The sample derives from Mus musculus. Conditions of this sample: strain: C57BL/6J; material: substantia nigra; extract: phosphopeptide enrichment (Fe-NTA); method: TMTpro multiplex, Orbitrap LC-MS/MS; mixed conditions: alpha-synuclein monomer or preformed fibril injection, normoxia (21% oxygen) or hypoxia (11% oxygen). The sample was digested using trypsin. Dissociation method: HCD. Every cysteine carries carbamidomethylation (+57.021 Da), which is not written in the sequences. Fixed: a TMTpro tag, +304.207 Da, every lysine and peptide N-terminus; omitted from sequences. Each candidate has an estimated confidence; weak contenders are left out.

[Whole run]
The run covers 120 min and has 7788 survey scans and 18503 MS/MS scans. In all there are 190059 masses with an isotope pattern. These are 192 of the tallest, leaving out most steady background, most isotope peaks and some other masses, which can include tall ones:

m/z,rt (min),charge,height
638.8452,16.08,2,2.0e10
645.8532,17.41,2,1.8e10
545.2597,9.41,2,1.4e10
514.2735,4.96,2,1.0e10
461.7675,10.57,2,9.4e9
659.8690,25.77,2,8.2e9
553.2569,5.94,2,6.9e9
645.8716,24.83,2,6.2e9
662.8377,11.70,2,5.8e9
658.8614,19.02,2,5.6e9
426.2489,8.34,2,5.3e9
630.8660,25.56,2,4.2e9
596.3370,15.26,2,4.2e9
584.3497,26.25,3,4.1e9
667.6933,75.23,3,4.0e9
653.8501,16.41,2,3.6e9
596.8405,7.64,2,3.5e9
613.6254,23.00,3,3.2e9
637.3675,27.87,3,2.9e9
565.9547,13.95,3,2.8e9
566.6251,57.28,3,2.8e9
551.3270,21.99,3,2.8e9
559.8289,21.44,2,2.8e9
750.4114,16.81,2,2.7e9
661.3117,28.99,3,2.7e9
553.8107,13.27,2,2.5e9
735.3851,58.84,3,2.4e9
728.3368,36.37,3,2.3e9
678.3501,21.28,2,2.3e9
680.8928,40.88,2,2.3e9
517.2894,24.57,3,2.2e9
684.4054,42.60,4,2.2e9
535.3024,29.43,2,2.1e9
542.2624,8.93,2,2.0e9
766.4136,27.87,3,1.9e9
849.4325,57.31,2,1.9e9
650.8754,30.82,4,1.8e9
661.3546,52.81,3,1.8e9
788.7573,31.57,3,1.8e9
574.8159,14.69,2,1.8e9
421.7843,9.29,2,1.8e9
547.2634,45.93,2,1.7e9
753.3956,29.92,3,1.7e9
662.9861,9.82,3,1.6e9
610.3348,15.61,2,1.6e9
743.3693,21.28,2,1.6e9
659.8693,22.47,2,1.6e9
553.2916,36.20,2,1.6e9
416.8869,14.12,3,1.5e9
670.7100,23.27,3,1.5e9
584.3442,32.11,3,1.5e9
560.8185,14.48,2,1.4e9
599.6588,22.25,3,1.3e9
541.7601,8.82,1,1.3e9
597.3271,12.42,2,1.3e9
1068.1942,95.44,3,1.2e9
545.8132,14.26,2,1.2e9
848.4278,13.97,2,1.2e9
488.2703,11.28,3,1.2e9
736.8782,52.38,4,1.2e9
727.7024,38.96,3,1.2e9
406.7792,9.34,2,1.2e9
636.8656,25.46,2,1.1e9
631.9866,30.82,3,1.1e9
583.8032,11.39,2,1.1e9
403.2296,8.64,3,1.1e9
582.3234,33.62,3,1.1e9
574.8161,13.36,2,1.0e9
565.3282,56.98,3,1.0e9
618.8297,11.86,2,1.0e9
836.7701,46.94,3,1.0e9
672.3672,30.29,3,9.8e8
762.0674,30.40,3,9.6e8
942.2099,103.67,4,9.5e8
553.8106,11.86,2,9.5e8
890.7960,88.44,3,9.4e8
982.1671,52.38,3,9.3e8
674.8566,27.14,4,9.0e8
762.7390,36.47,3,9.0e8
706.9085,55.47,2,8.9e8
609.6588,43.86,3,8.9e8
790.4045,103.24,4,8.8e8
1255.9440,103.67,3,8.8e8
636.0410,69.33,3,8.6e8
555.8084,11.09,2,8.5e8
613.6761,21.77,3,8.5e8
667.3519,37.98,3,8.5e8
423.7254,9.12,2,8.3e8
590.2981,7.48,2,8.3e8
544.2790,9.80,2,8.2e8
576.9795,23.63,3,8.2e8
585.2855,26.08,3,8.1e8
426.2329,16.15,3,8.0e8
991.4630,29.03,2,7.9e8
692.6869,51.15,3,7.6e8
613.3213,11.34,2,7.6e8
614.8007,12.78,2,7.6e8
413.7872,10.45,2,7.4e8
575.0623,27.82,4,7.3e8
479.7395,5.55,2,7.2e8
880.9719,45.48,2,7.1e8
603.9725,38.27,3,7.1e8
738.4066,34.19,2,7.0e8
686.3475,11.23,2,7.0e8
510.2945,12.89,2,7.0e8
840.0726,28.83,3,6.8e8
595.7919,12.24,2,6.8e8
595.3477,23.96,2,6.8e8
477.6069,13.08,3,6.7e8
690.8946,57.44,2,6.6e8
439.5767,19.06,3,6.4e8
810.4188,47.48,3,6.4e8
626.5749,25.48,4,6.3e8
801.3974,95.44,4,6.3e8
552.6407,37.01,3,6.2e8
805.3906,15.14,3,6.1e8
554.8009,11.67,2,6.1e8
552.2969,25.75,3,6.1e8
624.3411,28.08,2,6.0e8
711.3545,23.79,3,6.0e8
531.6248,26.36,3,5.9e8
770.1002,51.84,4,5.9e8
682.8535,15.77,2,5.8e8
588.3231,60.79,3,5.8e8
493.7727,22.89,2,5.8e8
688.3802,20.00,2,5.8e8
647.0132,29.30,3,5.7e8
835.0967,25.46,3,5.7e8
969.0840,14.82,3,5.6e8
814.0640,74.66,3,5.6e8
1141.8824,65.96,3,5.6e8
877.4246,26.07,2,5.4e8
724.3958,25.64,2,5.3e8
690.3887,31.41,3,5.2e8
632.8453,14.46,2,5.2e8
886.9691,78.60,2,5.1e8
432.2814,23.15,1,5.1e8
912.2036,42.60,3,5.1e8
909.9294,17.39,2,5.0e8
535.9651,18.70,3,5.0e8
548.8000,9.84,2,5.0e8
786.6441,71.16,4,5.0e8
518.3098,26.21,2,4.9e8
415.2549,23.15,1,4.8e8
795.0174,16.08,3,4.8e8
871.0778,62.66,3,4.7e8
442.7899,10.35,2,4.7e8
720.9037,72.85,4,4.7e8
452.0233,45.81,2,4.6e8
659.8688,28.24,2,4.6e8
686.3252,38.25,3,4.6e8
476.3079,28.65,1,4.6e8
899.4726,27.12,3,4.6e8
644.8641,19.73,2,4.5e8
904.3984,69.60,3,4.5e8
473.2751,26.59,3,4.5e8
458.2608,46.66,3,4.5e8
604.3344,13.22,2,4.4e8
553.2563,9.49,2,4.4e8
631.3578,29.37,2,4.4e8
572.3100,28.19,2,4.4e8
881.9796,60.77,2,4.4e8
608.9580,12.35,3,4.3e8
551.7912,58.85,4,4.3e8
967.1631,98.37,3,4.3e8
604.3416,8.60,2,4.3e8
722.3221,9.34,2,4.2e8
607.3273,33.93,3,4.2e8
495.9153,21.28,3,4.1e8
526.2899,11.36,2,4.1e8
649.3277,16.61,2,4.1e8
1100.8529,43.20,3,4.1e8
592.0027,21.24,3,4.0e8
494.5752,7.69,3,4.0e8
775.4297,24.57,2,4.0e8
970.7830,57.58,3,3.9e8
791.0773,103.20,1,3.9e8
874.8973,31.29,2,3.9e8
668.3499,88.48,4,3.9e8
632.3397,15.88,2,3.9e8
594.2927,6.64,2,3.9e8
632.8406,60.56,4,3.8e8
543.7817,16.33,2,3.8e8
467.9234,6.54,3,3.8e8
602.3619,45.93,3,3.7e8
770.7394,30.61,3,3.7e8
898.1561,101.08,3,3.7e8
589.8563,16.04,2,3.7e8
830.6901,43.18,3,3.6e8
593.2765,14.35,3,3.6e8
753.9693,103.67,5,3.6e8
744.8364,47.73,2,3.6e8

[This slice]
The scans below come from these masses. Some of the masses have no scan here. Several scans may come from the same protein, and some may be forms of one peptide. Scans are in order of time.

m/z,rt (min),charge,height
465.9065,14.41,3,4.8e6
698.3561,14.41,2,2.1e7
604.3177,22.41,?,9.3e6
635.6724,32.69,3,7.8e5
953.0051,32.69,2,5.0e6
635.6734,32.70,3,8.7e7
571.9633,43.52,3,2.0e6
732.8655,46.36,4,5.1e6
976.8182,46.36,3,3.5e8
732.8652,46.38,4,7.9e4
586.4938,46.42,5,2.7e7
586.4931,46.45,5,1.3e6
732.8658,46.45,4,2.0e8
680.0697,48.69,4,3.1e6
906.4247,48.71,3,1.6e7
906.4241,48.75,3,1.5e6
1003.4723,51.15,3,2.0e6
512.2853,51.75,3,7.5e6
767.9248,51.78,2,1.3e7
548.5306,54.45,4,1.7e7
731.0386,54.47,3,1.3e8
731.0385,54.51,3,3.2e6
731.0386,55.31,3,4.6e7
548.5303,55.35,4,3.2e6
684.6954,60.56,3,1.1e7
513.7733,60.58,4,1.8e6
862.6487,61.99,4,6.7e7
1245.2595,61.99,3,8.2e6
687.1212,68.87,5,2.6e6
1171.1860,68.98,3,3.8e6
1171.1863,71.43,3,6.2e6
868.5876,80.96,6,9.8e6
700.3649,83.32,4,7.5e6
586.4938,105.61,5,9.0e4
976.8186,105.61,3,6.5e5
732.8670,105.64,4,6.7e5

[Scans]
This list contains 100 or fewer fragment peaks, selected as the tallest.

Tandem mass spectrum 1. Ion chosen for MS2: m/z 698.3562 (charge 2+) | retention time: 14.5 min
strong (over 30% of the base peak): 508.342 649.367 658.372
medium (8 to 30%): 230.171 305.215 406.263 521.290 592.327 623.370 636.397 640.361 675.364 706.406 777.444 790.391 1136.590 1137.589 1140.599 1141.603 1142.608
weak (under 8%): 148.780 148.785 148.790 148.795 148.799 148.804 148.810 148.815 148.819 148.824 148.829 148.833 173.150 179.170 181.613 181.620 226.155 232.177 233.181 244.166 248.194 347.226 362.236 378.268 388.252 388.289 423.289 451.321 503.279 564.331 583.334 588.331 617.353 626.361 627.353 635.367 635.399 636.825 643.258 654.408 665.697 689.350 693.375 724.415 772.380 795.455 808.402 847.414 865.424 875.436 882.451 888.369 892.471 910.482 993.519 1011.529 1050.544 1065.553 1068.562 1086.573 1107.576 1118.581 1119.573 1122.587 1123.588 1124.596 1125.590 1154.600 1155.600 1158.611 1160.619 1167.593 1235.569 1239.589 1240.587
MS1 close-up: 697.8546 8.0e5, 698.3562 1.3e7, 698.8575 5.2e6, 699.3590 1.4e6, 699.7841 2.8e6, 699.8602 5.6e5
Match: TDAT[+79.9663]DGK
Probability: 99%
Protein: Microtubule-associated protein 1B (Map1b, P14873)
Ion assignments: 451.321 = y1, 508.342 = y2, 623.370 = y3, 406.263 = b1, 521.290 = b2, 592.327 = b3, 888.369 = b5, 706.406 = y4-H3PO4, 777.444 = y5-H3PO4, 892.471 = y6-H3PO4, 503.279 = b2-H2O, 675.364 = b4-H3PO4, 790.391 = b5-H3PO4, 847.414 = b6-H3PO4, 378.268 = a1, 564.331 = a3, 649.367 = precursor-H3PO4(2+), 689.350 = precursor-H2O(2+), 305.215 = tag ion

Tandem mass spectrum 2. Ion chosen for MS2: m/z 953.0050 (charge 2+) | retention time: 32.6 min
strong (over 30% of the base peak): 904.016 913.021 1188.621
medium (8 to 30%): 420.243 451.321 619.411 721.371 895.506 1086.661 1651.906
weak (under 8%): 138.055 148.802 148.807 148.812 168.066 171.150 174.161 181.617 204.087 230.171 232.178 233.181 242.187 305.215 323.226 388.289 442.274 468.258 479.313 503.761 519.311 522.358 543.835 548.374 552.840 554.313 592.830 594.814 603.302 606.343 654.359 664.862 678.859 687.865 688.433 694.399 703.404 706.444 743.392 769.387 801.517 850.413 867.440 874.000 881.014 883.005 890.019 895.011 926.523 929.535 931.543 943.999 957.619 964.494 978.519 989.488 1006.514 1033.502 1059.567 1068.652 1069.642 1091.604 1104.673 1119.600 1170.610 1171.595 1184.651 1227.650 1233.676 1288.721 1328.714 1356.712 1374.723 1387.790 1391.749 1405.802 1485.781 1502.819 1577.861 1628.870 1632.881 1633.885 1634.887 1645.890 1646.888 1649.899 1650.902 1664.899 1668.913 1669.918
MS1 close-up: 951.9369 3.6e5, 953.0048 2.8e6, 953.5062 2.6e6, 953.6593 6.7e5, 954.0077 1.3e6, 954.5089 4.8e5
Match: DVSDERLS[+79.9663]PAK
Probability: 99%
Protein: Microtubule-associated protein 1B (Map1b, P14873)
Ion assignments: 451.321 = y1, 522.358 = y2, 619.411 = y3, 743.392 = y10(2+), 420.243 = b1, 519.311 = b2, 606.343 = b3, 721.371 = b4, 850.413 = b5, 1006.514 = b6, 503.761 = b6(2+), 1119.600 = b7, 688.433 = y4-H3PO4, 769.387 = y4-NH3, 801.517 = y5-H3PO4, 957.619 = y6-H3PO4, 479.313 = y6-H3PO4(2+), 1086.661 = y7-H3PO4, 543.835 = y7-H3PO4(2+), 1288.721 = y9-H3PO4, 1387.790 = y10-H3PO4, 694.399 = y10-H3PO4(2+), 989.488 = b6-NH3, 1188.621 = b8-H3PO4, 594.814 = b8-H3PO4(2+), 1356.712 = b10-H3PO4, 678.859 = b10-H3PO4(2+), 978.519 = a6, 1091.604 = a7, 904.016 = precursor-H3PO4(2+), 943.999 = precursor-H2O(2+), 305.215 = tag ion

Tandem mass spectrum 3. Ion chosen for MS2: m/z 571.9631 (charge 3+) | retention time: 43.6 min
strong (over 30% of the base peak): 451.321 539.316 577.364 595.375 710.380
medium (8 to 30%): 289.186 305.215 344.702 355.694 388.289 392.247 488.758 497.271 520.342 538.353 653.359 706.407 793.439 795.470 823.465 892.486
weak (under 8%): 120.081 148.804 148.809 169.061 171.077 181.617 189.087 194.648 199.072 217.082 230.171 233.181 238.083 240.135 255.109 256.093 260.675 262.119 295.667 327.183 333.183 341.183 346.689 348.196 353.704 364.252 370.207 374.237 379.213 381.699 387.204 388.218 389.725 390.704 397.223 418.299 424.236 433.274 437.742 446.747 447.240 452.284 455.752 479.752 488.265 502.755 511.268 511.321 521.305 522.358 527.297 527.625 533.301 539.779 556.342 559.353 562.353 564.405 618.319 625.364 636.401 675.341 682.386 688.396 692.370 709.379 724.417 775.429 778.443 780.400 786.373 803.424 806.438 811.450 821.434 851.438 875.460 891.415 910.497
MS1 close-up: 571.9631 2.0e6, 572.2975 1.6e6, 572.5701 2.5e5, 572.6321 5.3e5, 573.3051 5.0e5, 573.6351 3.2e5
Match: SFNGLSEGS[+79.9663]K
Probability: 90%
Alternative assignments: SFNGLS[+79.9663]EGSK - 10%
Protein: Microtubule-associated protein 1B (Map1b, P14873)
Ion assignments (best match): 451.321 = y1, 618.319 = y2, 675.341 = y3, 891.415 = y5, 502.755 = y6(2+), 392.247 = b1, 539.316 = b2, 653.359 = b3, 710.380 = b4, 823.465 = b5, 910.497 = b6, 520.342 = y2-H3PO4, 260.675 = y2-H3PO4(2+), 577.364 = y3-H3PO4, 289.186 = y3-H3PO4(2+), 706.407 = y4-H3PO4, 786.373 = y4-H2O, 353.704 = y4-H3PO4(2+), 793.439 = y5-H3PO4, 397.223 = y5-H3PO4(2+), 521.305 = b2-H2O, 692.370 = b4-H2O, 806.438 = b5-NH3, 892.486 = b6-H2O, 364.252 = a1, 511.321 = a2, 625.364 = a3, 682.386 = a4, 795.470 = a5, 189.087 = internal SE-CO, 199.072 = internal SE-H2O, 217.082 = internal SE, 262.119 = internal FN, 120.081 = F immonium, 305.215 = tag ion

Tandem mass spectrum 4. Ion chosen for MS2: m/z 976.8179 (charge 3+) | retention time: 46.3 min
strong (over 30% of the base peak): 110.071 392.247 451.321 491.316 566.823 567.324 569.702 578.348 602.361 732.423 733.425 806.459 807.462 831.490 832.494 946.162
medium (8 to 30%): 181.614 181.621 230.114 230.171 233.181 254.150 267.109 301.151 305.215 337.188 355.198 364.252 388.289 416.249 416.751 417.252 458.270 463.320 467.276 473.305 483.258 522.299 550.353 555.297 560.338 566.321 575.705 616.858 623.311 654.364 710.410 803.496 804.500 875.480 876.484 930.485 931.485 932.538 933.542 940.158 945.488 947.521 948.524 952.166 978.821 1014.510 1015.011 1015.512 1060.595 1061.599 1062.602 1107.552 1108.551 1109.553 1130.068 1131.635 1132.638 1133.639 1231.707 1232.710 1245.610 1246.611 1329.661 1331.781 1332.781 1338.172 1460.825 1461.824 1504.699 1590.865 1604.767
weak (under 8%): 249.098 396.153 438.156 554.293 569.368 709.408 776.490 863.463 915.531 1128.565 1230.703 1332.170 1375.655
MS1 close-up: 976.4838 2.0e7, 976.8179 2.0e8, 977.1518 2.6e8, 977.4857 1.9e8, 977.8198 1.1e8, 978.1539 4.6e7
Match: SVSPGVTQAVVEEHCAS[+79.9663]PEEK
Probability: 99%
Protein: Microtubule-associated protein 1B (Map1b, P14873)
Ion assignments: 451.321 = y1, 709.408 = y3, 806.459 = y4, 392.247 = b1, 491.316 = b2, 578.348 = b3, 732.423 = b5, 831.490 = b6, 932.538 = b7, 1060.595 = b8, 1131.635 = b9, 1230.703 = b10, 875.480 = y5-H3PO4, 473.305 = b2-H2O, 560.338 = b3-H2O, 364.252 = a1, 463.320 = a2, 550.353 = a3, 803.496 = a6, 254.150 = internal PGV, 301.151 = internal TQA, 355.198 = internal PGVT, 396.153 = internal EEH, 483.258 = internal PGVTQ, 554.293 = internal PGVTQA, 110.071 = H immonium, 305.215 = tag ion

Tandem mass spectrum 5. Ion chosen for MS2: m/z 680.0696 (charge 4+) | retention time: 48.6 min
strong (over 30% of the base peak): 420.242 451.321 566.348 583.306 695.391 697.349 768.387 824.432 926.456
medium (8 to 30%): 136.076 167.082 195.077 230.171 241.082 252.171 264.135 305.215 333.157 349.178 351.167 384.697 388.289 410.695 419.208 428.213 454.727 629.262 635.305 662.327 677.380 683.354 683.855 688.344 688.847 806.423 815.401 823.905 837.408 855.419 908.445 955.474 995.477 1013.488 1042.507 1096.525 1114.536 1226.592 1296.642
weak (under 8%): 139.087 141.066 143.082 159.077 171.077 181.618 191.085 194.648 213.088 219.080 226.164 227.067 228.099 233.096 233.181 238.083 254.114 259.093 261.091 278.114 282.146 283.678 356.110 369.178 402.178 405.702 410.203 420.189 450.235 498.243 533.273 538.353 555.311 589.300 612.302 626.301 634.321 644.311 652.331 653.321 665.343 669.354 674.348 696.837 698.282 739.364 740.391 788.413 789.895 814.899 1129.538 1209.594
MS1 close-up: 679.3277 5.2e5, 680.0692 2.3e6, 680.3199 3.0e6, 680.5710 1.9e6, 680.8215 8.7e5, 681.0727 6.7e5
Match: DYNASASTIS[+79.9663]PPSSMEEDK
Probability: 99%
Protein: Microtubule-associated protein 1B (Map1b, P14873)
Ion assignments: 451.321 = y1, 226.164 = y1(2+), 566.348 = y2, 283.678 = y2(2+), 695.391 = y3, 824.432 = y4, 955.474 = y5, 1042.507 = y6, 1129.538 = y7, 1226.592 = y8, 662.327 = y9(2+), 420.242 = b1, 583.306 = b2, 697.349 = b3, 768.387 = b4, 855.419 = b5, 926.456 = b6, 1013.488 = b7, 1114.536 = b8, 677.380 = y3-H2O, 806.423 = y4-H2O, 653.321 = y9-H2O(2+), 696.837 = y10-H3PO4(2+), 837.408 = b5-H2O, 908.445 = b6-H2O, 995.477 = b7-H2O, 1096.525 = b8-H2O, 1296.642 = b10-H3PO4, 555.311 = a2, 669.354 = a3, 740.391 = a4, 141.066 = internal AS-H2O, 159.077 = internal AS, 191.085 = internal SM-CO, 219.080 = internal SM, 233.096 = internal ME-CO, 241.082 = internal EE-H2O, 259.093 = internal EE, 261.091 = internal ME, 264.135 = internal PPS-H2O, 278.114 = internal YN, 282.146 = internal PPS, 369.178 = internal PPSS, 629.262 = internal PPSSME, 136.076 = Y immonium, 305.215 = tag ion

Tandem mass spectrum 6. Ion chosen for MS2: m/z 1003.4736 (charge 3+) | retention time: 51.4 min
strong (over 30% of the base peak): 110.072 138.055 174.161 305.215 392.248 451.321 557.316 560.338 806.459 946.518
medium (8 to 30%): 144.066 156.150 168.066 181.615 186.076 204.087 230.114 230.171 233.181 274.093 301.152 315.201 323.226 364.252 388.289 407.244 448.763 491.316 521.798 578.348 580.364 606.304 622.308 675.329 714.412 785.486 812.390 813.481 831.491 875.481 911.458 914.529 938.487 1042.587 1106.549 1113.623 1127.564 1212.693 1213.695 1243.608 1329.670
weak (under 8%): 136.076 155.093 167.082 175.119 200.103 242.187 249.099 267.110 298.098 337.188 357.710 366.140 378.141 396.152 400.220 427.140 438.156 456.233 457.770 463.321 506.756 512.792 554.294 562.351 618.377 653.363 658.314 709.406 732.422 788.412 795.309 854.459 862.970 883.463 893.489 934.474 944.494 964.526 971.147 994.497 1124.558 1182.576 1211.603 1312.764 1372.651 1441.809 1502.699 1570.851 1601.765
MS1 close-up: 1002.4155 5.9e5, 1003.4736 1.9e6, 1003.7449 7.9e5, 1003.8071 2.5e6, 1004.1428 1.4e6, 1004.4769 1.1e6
Relative to scan 4, the neutral mass is about 79.97 Da heavier. The peaks in common include scan 4's b1, b2, y1, y3 and y4. Shifted by that mass: that scan's b3 to 658.314, b5 to 812.390, b6 to 911.458, b9 to 1211.603.
Match: SVS[+79.9663]PGVTQAVVEEHCAS[+79.9663]PEEK
Probability: 99%
Protein: Microtubule-associated protein 1B (Map1b, P14873)
Ion assignments: 451.321 = y1, 580.364 = y2, 709.406 = y3, 806.459 = y4, 392.248 = b1, 491.316 = b2, 658.314 = b3, 812.390 = b5, 911.458 = b6, 1211.603 = b9, 562.351 = y2-H2O, 875.481 = y5-H3PO4, 946.518 = y6-H3PO4, 1106.549 = y7-H3PO4, 1243.608 = y8-H3PO4, 622.308 = y8-H3PO4(2+), 1372.651 = y9-H3PO4, 560.338 = b3-H3PO4, 714.412 = b5-H3PO4, 813.481 = b6-H3PO4, 914.529 = b7-H3PO4, 994.497 = b7-H2O, 1042.587 = b8-H3PO4, 1113.623 = b9-H3PO4, 1212.693 = b10-H3PO4, 364.252 = a1, 463.321 = a2, 883.463 = a6, 200.103 = internal QA, 230.114 = internal TQ, 249.099 = internal EH-H2O, 267.110 = internal EH, 298.098 = internal HC, 301.152 = internal TQA, 378.141 = internal EEH-H2O, 396.152 = internal EEH, 400.220 = internal VTQA, 427.140 = internal EHC, 554.294 = internal PGVTQA, 110.072 = H immonium, 305.215 = tag ion, 1213.695 = b10-H3PO4 M+1

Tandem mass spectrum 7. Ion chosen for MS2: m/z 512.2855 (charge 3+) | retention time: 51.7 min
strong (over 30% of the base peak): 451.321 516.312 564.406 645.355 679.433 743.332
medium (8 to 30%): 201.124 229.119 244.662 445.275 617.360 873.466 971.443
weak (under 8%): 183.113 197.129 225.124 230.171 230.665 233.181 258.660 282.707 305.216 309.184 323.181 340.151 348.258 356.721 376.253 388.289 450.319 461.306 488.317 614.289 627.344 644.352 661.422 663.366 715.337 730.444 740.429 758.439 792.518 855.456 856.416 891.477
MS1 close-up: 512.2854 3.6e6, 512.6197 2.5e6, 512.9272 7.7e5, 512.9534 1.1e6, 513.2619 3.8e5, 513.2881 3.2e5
Match: AS[+79.9663]AELDIK
Probability: 99%
Protein: Microtubule-associated protein 1B (Map1b, P14873)
Ion assignments: 451.321 = y1, 564.406 = y2, 282.707 = y2(2+), 679.433 = y3, 792.518 = y4, 376.253 = b1, 614.289 = b3, 743.332 = b4, 856.416 = b5, 971.443 = b6, 661.422 = y3-H2O, 445.275 = b2-H3PO4, 516.312 = b3-H3PO4, 645.355 = b4-H3PO4, 758.439 = b5-H3PO4, 873.466 = b6-H3PO4, 348.258 = a1, 715.337 = a4, 201.124 = internal LD-CO, 229.119 = internal LD, 305.216 = tag ion

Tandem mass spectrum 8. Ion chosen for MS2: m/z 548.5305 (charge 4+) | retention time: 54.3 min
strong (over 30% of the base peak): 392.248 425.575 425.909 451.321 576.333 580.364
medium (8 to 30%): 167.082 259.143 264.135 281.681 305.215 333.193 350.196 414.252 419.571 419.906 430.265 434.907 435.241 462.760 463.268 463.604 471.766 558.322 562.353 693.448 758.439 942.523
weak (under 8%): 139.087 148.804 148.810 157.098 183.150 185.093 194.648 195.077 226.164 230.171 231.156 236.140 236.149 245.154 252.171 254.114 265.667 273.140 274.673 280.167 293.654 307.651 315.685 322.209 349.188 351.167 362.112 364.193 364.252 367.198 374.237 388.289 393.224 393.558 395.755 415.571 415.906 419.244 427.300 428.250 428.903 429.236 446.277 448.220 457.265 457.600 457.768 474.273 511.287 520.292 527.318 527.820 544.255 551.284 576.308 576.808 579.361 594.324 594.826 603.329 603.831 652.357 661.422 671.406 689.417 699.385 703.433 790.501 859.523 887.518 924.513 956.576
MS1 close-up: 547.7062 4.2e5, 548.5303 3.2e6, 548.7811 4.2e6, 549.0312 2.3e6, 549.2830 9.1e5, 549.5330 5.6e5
Match: SPSLS[+79.9663]PSPPS[+79.9663]PIEK
Probability: 95%
Alternative assignments: SPSLSPS[+79.9663]PPS[+79.9663]PIEK - 5%
Protein: Microtubule-associated protein 1B (Map1b, P14873)
Ion assignments (best match): 451.321 = y1, 226.164 = y1(2+), 580.364 = y2, 693.448 = y3, 790.501 = y4, 395.755 = y4(2+), 576.308 = y7(2+), 392.248 = b1, 576.333 = b3, 689.417 = b4, 562.353 = y2-H2O, 281.681 = y2-H2O(2+), 859.523 = y5-H3PO4, 430.265 = y5-H3PO4(2+), 956.576 = y6-H3PO4, 527.318 = y7-H3PO4(2+), 558.322 = b3-H2O, 671.406 = b4-H2O, 758.439 = b5-H3PO4, 942.523 = b7-H3PO4, 364.252 = a1, 661.422 = a4, 362.112 = internal PPS[+79.9663], 305.215 = tag ion, 527.820 = y7-H3PO4(2+) M+1

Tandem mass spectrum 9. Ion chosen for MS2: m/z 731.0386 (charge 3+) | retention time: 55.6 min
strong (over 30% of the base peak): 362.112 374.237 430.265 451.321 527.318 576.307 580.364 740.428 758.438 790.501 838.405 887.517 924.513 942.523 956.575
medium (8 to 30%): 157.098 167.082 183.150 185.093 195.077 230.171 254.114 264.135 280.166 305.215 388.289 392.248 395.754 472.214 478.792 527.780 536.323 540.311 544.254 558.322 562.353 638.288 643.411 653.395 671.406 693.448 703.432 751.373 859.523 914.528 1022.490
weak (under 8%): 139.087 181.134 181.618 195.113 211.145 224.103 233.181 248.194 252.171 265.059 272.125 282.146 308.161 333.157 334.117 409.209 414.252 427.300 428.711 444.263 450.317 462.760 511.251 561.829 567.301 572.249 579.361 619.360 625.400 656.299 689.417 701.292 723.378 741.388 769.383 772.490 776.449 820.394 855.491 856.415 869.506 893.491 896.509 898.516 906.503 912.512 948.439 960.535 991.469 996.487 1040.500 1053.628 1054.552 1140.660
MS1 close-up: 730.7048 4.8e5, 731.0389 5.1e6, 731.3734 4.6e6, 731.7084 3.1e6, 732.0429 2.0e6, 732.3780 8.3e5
Same neutral mass as scan 8, in a different charge state. A modification may sit on another residue here, which would move the fragments between the two sites. Recurring here: that scan's y1, y2, y3, y4, y4(2+) and y7(2+).
Match: S[+79.9663]PSLSPSPPS[+79.9663]PIEK
Probability: 98%
Protein: Microtubule-associated protein 1B (Map1b, P14873)
Ion assignments: 451.321 = y1, 580.364 = y2, 693.448 = y3, 790.501 = y4, 395.754 = y4(2+), 1054.552 = y6, 527.780 = y6(2+), 576.307 = y7(2+), 472.214 = b1, 656.299 = b3, 769.383 = b4, 856.415 = b5, 1040.500 = b7, 562.353 = y2-H2O, 772.490 = y4-H2O, 859.523 = y5-H3PO4, 430.265 = y5-H3PO4(2+), 956.575 = y6-H3PO4, 478.792 = y6-H3PO4(2+), 1053.628 = y7-H3PO4, 527.318 = y7-H3PO4(2+), 567.301 = y7-H2O(2+), 1140.660 = y8-H3PO4, 619.360 = y9-H3PO4(2+), 558.322 = b3-H3PO4, 638.288 = b3-H2O, 671.406 = b4-H3PO4, 751.373 = b4-H2O, 758.438 = b5-H3PO4, 838.405 = b5-H2O, 855.491 = b6-H3PO4, 942.523 = b7-H3PO4, 1022.490 = b7-H2O, 741.388 = a4, 157.098 = internal PS-CO, 167.082 = internal PS-H2O, 183.150 = internal PI-CO, 185.093 = internal PS, 195.113 = internal PP, 211.145 = internal PI, 254.114 = internal SPS-H2O, 264.135 = internal PSP-H2O, 265.059 = internal PS[+79.9663], 272.125 = internal SPS, 282.146 = internal PSP, 362.112 = internal PPS[+79.9663], 572.249 = internal PPS[+79.9663]PI, 701.292 = internal PPS[+79.9663]PIE, 305.215 = tag ion

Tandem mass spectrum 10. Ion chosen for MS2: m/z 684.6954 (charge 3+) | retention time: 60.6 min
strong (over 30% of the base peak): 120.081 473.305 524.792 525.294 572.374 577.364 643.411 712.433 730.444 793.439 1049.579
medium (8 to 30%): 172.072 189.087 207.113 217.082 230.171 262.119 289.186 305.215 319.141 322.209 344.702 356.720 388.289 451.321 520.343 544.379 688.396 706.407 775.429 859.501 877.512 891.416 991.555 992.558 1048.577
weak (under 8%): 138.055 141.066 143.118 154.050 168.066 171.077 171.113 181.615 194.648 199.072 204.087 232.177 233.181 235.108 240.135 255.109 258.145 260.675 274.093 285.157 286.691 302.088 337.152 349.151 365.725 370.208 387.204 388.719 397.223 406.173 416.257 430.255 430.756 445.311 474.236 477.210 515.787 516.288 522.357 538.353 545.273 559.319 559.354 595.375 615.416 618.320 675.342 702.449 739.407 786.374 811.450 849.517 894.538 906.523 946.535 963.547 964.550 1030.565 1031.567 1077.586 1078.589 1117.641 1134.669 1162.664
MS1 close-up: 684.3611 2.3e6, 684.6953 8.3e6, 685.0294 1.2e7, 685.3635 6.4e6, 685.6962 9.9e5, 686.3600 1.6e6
Compared with scan 3, this peptide measures about 338.20 Da heavier. The peaks in common include that scan's y1, y2, y3 and y5. Shifted by that mass: scan 3's b1 to 730.444 (b5 here), b2 to 877.512 (b6 here), b3 to 991.555 (b7 here), b4 to 1048.577 (b8 here).
Match: PAVASFNGLSEGS[+79.9663]K
Probability: 99%
Protein: Microtubule-associated protein 1B (Map1b, P14873)
Ion assignments: 451.321 = y1, 618.320 = y2, 675.342 = y3, 891.416 = y5, 473.305 = b2, 572.374 = b3, 643.411 = b4, 730.444 = b5, 877.512 = b6, 991.555 = b7, 1048.577 = b8, 520.343 = y2-H3PO4, 260.675 = y2-H3PO4(2+), 577.364 = y3-H3PO4, 289.186 = y3-H3PO4(2+), 706.407 = y4-H3PO4, 786.374 = y4-H2O, 793.439 = y5-H3PO4, 397.223 = y5-H3PO4(2+), 906.523 = y6-H3PO4, 963.547 = y7-H3PO4, 1077.586 = y8-H3PO4, 712.433 = b5-H2O, 859.501 = b6-H2O, 1030.565 = b8-H2O, 445.311 = a2, 544.379 = a3, 615.416 = a4, 702.449 = a5, 849.517 = a6, 143.118 = internal AV-CO, 171.113 = internal AV, 172.072 = internal NG, 189.087 = internal SE-CO, 199.072 = internal SE-H2O, 207.113 = internal SF-CO, 217.082 = internal SE, 235.108 = internal SF, 240.135 = internal VAS-H2O, 258.145 = internal VAS, 262.119 = internal FN, 285.157 = internal NGL, 319.141 = internal FNG, 349.151 = internal SFN, 406.173 = internal SFNG, 120.081 = F immonium, 305.215 = tag ion, 964.550 = y7-H3PO4 M+1, 992.558 = b7 M+1, 1031.567 = b8-H2O M+1

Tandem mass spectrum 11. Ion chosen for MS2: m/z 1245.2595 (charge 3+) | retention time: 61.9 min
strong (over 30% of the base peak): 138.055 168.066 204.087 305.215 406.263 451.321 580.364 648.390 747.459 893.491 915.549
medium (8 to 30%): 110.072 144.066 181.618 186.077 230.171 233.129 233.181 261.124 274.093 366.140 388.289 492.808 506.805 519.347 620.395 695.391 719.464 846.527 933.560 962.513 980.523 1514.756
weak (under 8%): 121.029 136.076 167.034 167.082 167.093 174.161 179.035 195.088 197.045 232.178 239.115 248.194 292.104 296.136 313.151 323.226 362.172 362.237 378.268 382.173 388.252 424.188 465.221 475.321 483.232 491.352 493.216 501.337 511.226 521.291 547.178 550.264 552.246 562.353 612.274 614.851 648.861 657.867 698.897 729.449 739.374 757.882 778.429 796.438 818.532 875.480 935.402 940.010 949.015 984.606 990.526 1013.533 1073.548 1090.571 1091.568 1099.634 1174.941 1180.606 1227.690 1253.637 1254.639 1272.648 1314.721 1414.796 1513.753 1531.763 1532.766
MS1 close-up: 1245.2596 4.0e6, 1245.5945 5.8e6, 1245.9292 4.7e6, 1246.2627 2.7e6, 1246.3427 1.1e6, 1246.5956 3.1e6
Match: TLEVVS[+79.9663]PSQSVTGSAGHTPYYQS[+79.9663]PTDEK
Probability: 35%
Alternative assignments: TLEVVS[+79.9663]PSQSVTGSAGHT[+79.9663]PYYQSPTDEK - 30%; TLEVVS[+79.9663]PSQSVTGS[+79.9663]AGHTPYYQSPTDEK - 10%; TLEVVS[+79.9663]PSQSVT[+79.9663]GSAGHTPYYQSPTDEK - 5%
Protein: Microtubule-associated protein 1B (Map1b, P14873)
Ion assignments (best match): 451.321 = y1, 580.364 = y2, 695.391 = y3, 796.438 = y4, 893.491 = y5, 406.263 = b1, 519.347 = b2, 648.390 = b3, 747.459 = b4, 846.527 = b5, 1013.533 = b6, 562.353 = y2-H2O, 778.429 = y4-H2O, 875.480 = y5-H2O, 962.513 = y6-H3PO4, 1090.571 = y7-H3PO4, 1253.637 = y8-H3PO4, 1513.753 = y10-H3PO4, 501.337 = b2-H2O, 729.449 = b4-H2O, 915.549 = b6-H3PO4, 1099.634 = b8-H3PO4, 1227.690 = b9-H3PO4, 1314.721 = b10-H3PO4, 378.268 = a1, 491.352 = a2, 620.395 = a3, 719.464 = a4, 818.532 = a5, 167.093 = internal GH-CO, 195.088 = internal GH, 233.129 = internal PY-CO, 239.115 = internal HT, 261.124 = internal PY, 296.136 = internal GHT, 313.151 = internal PSQ, 362.172 = internal TPY, 366.140 = internal VVS[+79.9663], 424.188 = internal PYY, 552.246 = internal PYYQ, 110.072 = H immonium, 136.076 = Y immonium, 305.215 = tag ion, 1254.639 = y8-H3PO4 M+1, 1514.756 = y10-H3PO4 M+1

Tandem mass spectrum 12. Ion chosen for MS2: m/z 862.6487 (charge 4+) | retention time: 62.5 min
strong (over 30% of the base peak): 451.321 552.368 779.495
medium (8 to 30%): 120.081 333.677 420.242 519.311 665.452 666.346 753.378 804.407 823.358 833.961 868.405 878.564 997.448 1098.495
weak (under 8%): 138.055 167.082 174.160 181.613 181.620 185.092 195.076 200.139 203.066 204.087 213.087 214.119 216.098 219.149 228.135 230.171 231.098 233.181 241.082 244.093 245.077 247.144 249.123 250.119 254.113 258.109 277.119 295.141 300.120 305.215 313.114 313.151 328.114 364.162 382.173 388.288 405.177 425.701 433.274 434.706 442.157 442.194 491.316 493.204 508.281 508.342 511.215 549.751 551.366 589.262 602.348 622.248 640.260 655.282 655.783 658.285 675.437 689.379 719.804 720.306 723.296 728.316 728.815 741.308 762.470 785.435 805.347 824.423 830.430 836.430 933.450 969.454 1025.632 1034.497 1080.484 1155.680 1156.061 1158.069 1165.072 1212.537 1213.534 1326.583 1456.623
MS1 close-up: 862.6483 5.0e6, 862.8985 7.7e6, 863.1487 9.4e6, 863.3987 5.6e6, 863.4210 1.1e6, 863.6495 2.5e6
Match: DVM[+15.9949]SDETNNEETES[+79.9663]PSQEFVNITK
Probability: 75%
Alternative assignments: DVM[+15.9949]SDETNNEETESPS[+79.9663]QEFVNITK - 15%; DVM[+15.9949]SDETNNEET[+79.9663]ESPSQEFVNITK - 5%
Protein: Microtubule-associated protein 1B (Map1b, P14873)
Ion assignments (best match): 451.321 = y1, 552.368 = y2, 665.452 = y3, 779.495 = y4, 878.564 = y5, 1025.632 = y6, 420.242 = b1, 519.311 = b2, 666.346 = b3, 753.378 = b4, 868.405 = b5, 997.448 = b6, 1098.495 = b7, 1212.537 = b8, 1326.583 = b9, 762.470 = y4-NH3, 1456.623 = y22-NH3(2+), 602.348 = b3-CH4SO, 689.379 = b4-CH4SO, 804.407 = b5-CH4SO, 933.450 = b6-CH4SO, 1034.497 = b7-CH4SO, 1080.484 = b7-H2O, 491.316 = a2, 969.454 = a6, 167.082 = internal PS-H2O, 185.092 = internal PS, 200.139 = internal NI-CO, 203.066 = internal SD, 213.087 = internal ET-H2O, 214.119 = internal VN, 216.098 = internal TN, 219.149 = internal FV-CO, 228.135 = internal NI, 231.098 = internal ET, 244.093 = internal NE, 245.077 = internal DE, 247.144 = internal FV, 249.123 = internal EF-CO, 258.109 = internal QE, 277.119 = internal EF, 295.141 = internal PSQ-H2O, 313.151 = internal PSQ, 405.177 = internal QEF, 442.194 = internal PSQE, 589.262 = internal PSQEF, 120.081 = F immonium, 305.215 = tag ion, 1213.534 = b8 M+1

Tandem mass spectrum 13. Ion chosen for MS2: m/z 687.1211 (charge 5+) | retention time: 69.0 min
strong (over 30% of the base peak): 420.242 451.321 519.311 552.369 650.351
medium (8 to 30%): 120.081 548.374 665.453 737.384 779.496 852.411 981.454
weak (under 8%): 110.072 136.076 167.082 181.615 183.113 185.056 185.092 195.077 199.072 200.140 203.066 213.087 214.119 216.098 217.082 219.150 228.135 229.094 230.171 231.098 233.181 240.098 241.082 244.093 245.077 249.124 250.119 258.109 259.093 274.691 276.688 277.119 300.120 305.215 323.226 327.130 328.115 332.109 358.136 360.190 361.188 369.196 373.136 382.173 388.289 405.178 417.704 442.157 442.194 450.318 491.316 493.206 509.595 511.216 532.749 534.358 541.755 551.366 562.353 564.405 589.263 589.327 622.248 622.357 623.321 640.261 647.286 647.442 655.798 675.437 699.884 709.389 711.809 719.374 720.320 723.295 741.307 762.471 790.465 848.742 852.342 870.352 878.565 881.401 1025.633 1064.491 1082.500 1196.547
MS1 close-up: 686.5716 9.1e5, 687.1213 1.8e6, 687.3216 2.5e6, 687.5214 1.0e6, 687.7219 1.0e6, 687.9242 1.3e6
Match: DVMSDETNNEETES[+79.9663]PSQEFVNITK
Probability: 80%
Alternative assignments: DVMSDETNNEETESPS[+79.9663]QEFVNITK - 15%; DVMSDETNNEET[+79.9663]ESPSQEFVNITK - 5%
Protein: Microtubule-associated protein 1B (Map1b, P14873)
Ion assignments (best match): 451.321 = y1, 552.369 = y2, 276.688 = y2(2+), 665.453 = y3, 779.496 = y4, 878.565 = y5, 1025.633 = y6, 420.242 = b1, 519.311 = b2, 650.351 = b3, 737.384 = b4, 852.411 = b5, 981.454 = b6, 1082.500 = b7, 1196.547 = b8, 534.358 = y2-H2O, 647.442 = y3-H2O, 762.471 = y4-NH3, 719.374 = b4-H2O, 1064.491 = b7-H2O, 491.316 = a2, 622.357 = a3, 709.389 = a4, 167.082 = internal PS-H2O, 185.056 = internal SD-H2O, 185.092 = internal PS, 200.140 = internal NI-CO, 203.066 = internal SD, 213.087 = internal ET-H2O, 214.119 = internal VN, 216.098 = internal TN, 217.082 = internal DE-CO, 228.135 = internal NI, 229.094 = internal NN, 231.098 = internal ET, 240.098 = internal QE-H2O, 241.082 = internal EE-H2O, 244.093 = internal NE, 245.077 = internal DE, 249.124 = internal EF-CO, 258.109 = internal QE, 259.093 = internal EE, 277.119 = internal EF, 332.109 = internal SDE, 358.136 = internal NNE, 361.188 = internal FVN, 373.136 = internal NEE, 405.178 = internal QEF, 442.194 = internal PSQE, 589.263 = internal PSQEF, 120.081 = F immonium, 305.215 = tag ion

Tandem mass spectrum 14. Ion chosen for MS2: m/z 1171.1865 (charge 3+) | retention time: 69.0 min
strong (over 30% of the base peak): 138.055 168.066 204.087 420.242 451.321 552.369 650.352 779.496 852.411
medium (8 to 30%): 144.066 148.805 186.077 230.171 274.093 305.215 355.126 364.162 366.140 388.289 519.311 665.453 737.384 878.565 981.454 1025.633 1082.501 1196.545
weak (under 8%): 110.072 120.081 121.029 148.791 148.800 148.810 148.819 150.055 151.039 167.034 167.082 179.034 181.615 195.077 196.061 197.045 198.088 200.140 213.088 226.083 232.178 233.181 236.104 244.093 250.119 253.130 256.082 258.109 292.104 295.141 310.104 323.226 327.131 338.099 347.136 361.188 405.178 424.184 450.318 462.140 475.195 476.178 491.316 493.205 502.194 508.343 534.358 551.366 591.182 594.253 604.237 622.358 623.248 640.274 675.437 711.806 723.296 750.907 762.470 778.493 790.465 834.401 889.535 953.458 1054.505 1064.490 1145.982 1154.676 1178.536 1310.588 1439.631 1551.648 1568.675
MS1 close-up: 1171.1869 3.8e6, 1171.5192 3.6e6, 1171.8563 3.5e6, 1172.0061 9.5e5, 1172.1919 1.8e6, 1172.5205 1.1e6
Match: DVMSDETNNEETES[+79.9663]PS[+79.9663]QEFVNITK
Probability: 60%
Alternative assignments: DVMSDETNNEET[+79.9663]ES[+79.9663]PSQEFVNITK - 30%; DVMSDETNNEET[+79.9663]ESPS[+79.9663]QEFVNITK - 5%
Protein: Microtubule-associated protein 1B (Map1b, P14873)
Ion assignments (best match): 451.321 = y1, 552.369 = y2, 665.453 = y3, 779.496 = y4, 878.565 = y5, 1025.633 = y6, 1154.676 = y7, 420.242 = b1, 519.311 = b2, 650.352 = b3, 737.384 = b4, 852.411 = b5, 981.454 = b6, 1082.501 = b7, 1196.545 = b8, 1310.588 = b9, 1439.631 = b10, 1568.675 = b11, 534.358 = y2-H2O, 762.470 = y4-NH3, 834.401 = b5-H2O, 1064.490 = b7-H2O, 1178.536 = b8-H2O, 1551.648 = b11-NH3, 491.316 = a2, 622.358 = a3, 953.458 = a6, 1054.505 = a7, 226.083 = internal NE-H2O, 244.093 = internal NE, 258.109 = internal QE, 361.188 = internal FVN, 405.178 = internal QEF, 120.081 = F immonium, 305.215 = tag ion

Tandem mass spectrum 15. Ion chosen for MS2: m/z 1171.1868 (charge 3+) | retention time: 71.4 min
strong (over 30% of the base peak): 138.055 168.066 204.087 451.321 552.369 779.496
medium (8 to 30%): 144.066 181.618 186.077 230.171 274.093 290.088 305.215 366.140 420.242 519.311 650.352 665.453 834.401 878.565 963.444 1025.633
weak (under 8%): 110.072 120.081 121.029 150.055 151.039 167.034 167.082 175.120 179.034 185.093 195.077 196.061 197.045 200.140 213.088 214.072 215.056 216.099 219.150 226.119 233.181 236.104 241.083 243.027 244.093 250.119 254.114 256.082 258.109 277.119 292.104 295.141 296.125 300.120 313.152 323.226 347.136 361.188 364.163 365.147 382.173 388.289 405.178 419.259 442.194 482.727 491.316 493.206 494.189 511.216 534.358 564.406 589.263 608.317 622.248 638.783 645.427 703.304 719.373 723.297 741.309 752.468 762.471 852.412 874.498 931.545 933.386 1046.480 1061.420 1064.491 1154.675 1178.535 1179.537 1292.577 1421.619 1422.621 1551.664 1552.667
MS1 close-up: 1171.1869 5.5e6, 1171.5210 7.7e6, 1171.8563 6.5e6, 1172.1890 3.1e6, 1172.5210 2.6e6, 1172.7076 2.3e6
Match: DVMS[+79.9663]DETNNEETES[+79.9663]PSQEFVNITK
Probability: 75%
Alternative assignments: DVMS[+79.9663]DETNNEETESPS[+79.9663]QEFVNITK - 15%
Protein: Microtubule-associated protein 1B (Map1b, P14873)
Ion assignments (best match): 451.321 = y1, 552.369 = y2, 665.453 = y3, 779.496 = y4, 878.565 = y5, 1025.633 = y6, 1154.675 = y7, 420.242 = b1, 519.311 = b2, 650.352 = b3, 1061.420 = b6, 534.358 = y2-H2O, 762.471 = y4-NH3, 719.373 = b4-H3PO4, 834.401 = b5-H3PO4, 963.444 = b6-H3PO4, 1064.491 = b7-H3PO4, 1178.535 = b8-H3PO4, 1292.577 = b9-H3PO4, 1421.619 = b10-H3PO4, 491.316 = a2, 295.141 = internal PSQ-H2O, 313.152 = internal PSQ, 361.188 = internal FVN, 405.178 = internal QEF, 442.194 = internal PSQE, 589.263 = internal PSQEF, 120.081 = F immonium, 305.215 = tag ion, 1179.537 = b8-H3PO4 M+1

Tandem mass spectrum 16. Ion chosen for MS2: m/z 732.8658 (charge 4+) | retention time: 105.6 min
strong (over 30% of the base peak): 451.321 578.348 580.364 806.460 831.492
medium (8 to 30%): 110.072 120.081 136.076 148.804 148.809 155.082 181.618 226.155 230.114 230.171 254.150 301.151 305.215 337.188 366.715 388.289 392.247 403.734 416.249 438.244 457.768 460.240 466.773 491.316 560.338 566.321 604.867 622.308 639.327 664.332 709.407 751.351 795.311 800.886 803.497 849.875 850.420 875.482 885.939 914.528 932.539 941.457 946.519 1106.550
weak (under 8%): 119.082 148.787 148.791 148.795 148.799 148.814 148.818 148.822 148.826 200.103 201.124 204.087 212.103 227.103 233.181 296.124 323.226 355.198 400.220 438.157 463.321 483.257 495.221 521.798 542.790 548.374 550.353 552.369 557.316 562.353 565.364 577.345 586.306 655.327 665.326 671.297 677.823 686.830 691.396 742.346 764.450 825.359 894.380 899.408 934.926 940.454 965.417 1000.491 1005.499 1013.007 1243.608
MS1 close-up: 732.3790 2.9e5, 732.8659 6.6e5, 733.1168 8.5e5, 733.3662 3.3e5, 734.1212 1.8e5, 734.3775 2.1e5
The same neutral mass as scan 4, in a different charge state, but 59 min later. The peaks in common include that scan's b1, b2, b3, b6, b7, y1, y3 and y4.
Match: SVSPGVTQAVVEEHCAS[+79.9663]PEEK
Probability: 99%
Protein: Microtubule-associated protein 1B (Map1b, P14873)
Ion assignments: 451.321 = y1, 580.364 = y2, 709.407 = y3, 806.460 = y4, 403.734 = y4(2+), 671.297 = y8(2+), 849.875 = y11(2+), 899.408 = y12(2+), 934.926 = y13(2+), 392.247 = b1, 491.316 = b2, 578.348 = b3, 831.492 = b6, 932.539 = b7, 562.353 = y2-H2O, 691.396 = y3-H2O, 875.482 = y5-H3PO4, 438.244 = y5-H3PO4(2+), 946.519 = y6-H3PO4, 1106.550 = y7-H3PO4, 1243.608 = y8-H3PO4, 622.308 = y8-H3PO4(2+), 686.830 = y9-H3PO4(2+), 751.351 = y10-H3PO4(2+), 800.886 = y11-H3PO4(2+), 850.420 = y12-H3PO4(2+), 885.939 = y13-H3PO4(2+), 1000.491 = y15-H3PO4(2+), 560.338 = b3-H2O, 914.528 = b7-H2O, 1013.007 = b17-H3PO4(2+), 463.321 = a2, 550.353 = a3, 803.497 = a6, 155.082 = internal PG, 200.103 = internal QA, 201.124 = internal VT, 212.103 = internal TQ-H2O, 227.103 = internal PE, 230.114 = internal TQ, 254.150 = internal PGV, 301.151 = internal TQA, 355.198 = internal PGVT, 400.220 = internal VTQA, 483.257 = internal PGVTQ, 495.221 = internal VEEH, 110.072 = H immonium, 305.215 = tag ion

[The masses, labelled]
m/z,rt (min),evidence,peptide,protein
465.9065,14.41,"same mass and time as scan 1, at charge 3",TDAT[+79.9663]DGK,Map1b
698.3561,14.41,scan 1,TDAT[+79.9663]DGK,Map1b
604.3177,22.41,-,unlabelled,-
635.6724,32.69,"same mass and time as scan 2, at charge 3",DVSDERLS[+79.9663]PAK,Map1b
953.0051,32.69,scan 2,DVSDERLS[+79.9663]PAK,Map1b
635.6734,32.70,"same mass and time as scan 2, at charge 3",DVSDERLS[+79.9663]PAK,Map1b
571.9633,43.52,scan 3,SFNGLSEGS[+79.9663]K (site uncertain),Map1b
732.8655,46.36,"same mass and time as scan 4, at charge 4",SVSPGVTQAVVEEHCAS[+79.9663]PEEK,Map1b
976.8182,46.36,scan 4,SVSPGVTQAVVEEHCAS[+79.9663]PEEK,Map1b
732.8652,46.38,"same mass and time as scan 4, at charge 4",SVSPGVTQAVVEEHCAS[+79.9663]PEEK,Map1b
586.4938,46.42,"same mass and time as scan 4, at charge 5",SVSPGVTQAVVEEHCAS[+79.9663]PEEK,Map1b
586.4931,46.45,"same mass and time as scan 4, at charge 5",SVSPGVTQAVVEEHCAS[+79.9663]PEEK,Map1b
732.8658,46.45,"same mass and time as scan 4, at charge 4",SVSPGVTQAVVEEHCAS[+79.9663]PEEK,Map1b
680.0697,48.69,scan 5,DYNASASTIS[+79.9663]PPSSMEEDK,Map1b
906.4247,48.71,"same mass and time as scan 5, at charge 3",DYNASASTIS[+79.9663]PPSSMEEDK,Map1b
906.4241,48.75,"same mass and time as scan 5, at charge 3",DYNASASTIS[+79.9663]PPSSMEEDK,Map1b
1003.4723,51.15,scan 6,SVS[+79.9663]PGVTQAVVEEHCAS[+79.9663]PEEK,Map1b
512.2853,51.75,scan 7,AS[+79.9663]AELDIK,Map1b
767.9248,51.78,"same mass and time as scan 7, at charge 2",AS[+79.9663]AELDIK,Map1b
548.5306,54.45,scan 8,SPSLS[+79.9663]PSPPS[+79.9663]PIEK (site uncertain),Map1b
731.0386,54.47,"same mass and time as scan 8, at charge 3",SPSLS[+79.9663]PSPPS[+79.9663]PIEK (site uncertain),Map1b
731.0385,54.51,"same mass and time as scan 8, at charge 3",SPSLS[+79.9663]PSPPS[+79.9663]PIEK (site uncertain),Map1b
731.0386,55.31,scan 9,S[+79.9663]PSLSPSPPS[+79.9663]PIEK,Map1b
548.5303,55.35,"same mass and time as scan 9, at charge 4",S[+79.9663]PSLSPSPPS[+79.9663]PIEK,Map1b
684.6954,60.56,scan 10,PAVASFNGLSEGS[+79.9663]K,Map1b
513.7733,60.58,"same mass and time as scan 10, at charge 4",PAVASFNGLSEGS[+79.9663]K,Map1b
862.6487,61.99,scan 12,DVM[+15.9949]SDETNNEETES[+79.9663]PSQEFVNITK (site uncertain),Map1b
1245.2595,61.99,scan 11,TLEVVS[+79.9663]PSQSVTGSAGHTPYYQS[+79.9663]PTDEK (site uncertain),Map1b
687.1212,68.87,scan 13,DVMSDETNNEETES[+79.9663]PSQEFVNITK (site uncertain),Map1b
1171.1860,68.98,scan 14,DVMSDETNNEETES[+79.9663]PS[+79.9663]QEFVNITK (site uncertain),Map1b
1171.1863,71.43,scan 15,DVMS[+79.9663]DETNNEETES[+79.9663]PSQEFVNITK (site uncertain),Map1b
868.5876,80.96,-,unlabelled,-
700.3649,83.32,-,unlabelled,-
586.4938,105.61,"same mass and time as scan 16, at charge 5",SVSPGVTQAVVEEHCAS[+79.9663]PEEK,Map1b
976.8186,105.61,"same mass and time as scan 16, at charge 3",SVSPGVTQAVVEEHCAS[+79.9663]PEEK,Map1b
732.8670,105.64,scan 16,SVSPGVTQAVVEEHCAS[+79.9663]PEEK,Map1b

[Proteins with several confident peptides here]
- Scans 1, 2, 3, 4, 5, 6, 7, 8, 9, 10, 11, 12, 13, 14, 15 and 16: 10 peptides of Microtubule-associated protein 1B (Map1b, P14873). These scans cover residues 1138-1161, 1174-1213, 1232-1264 and 1291-1339 of its 2464 residues.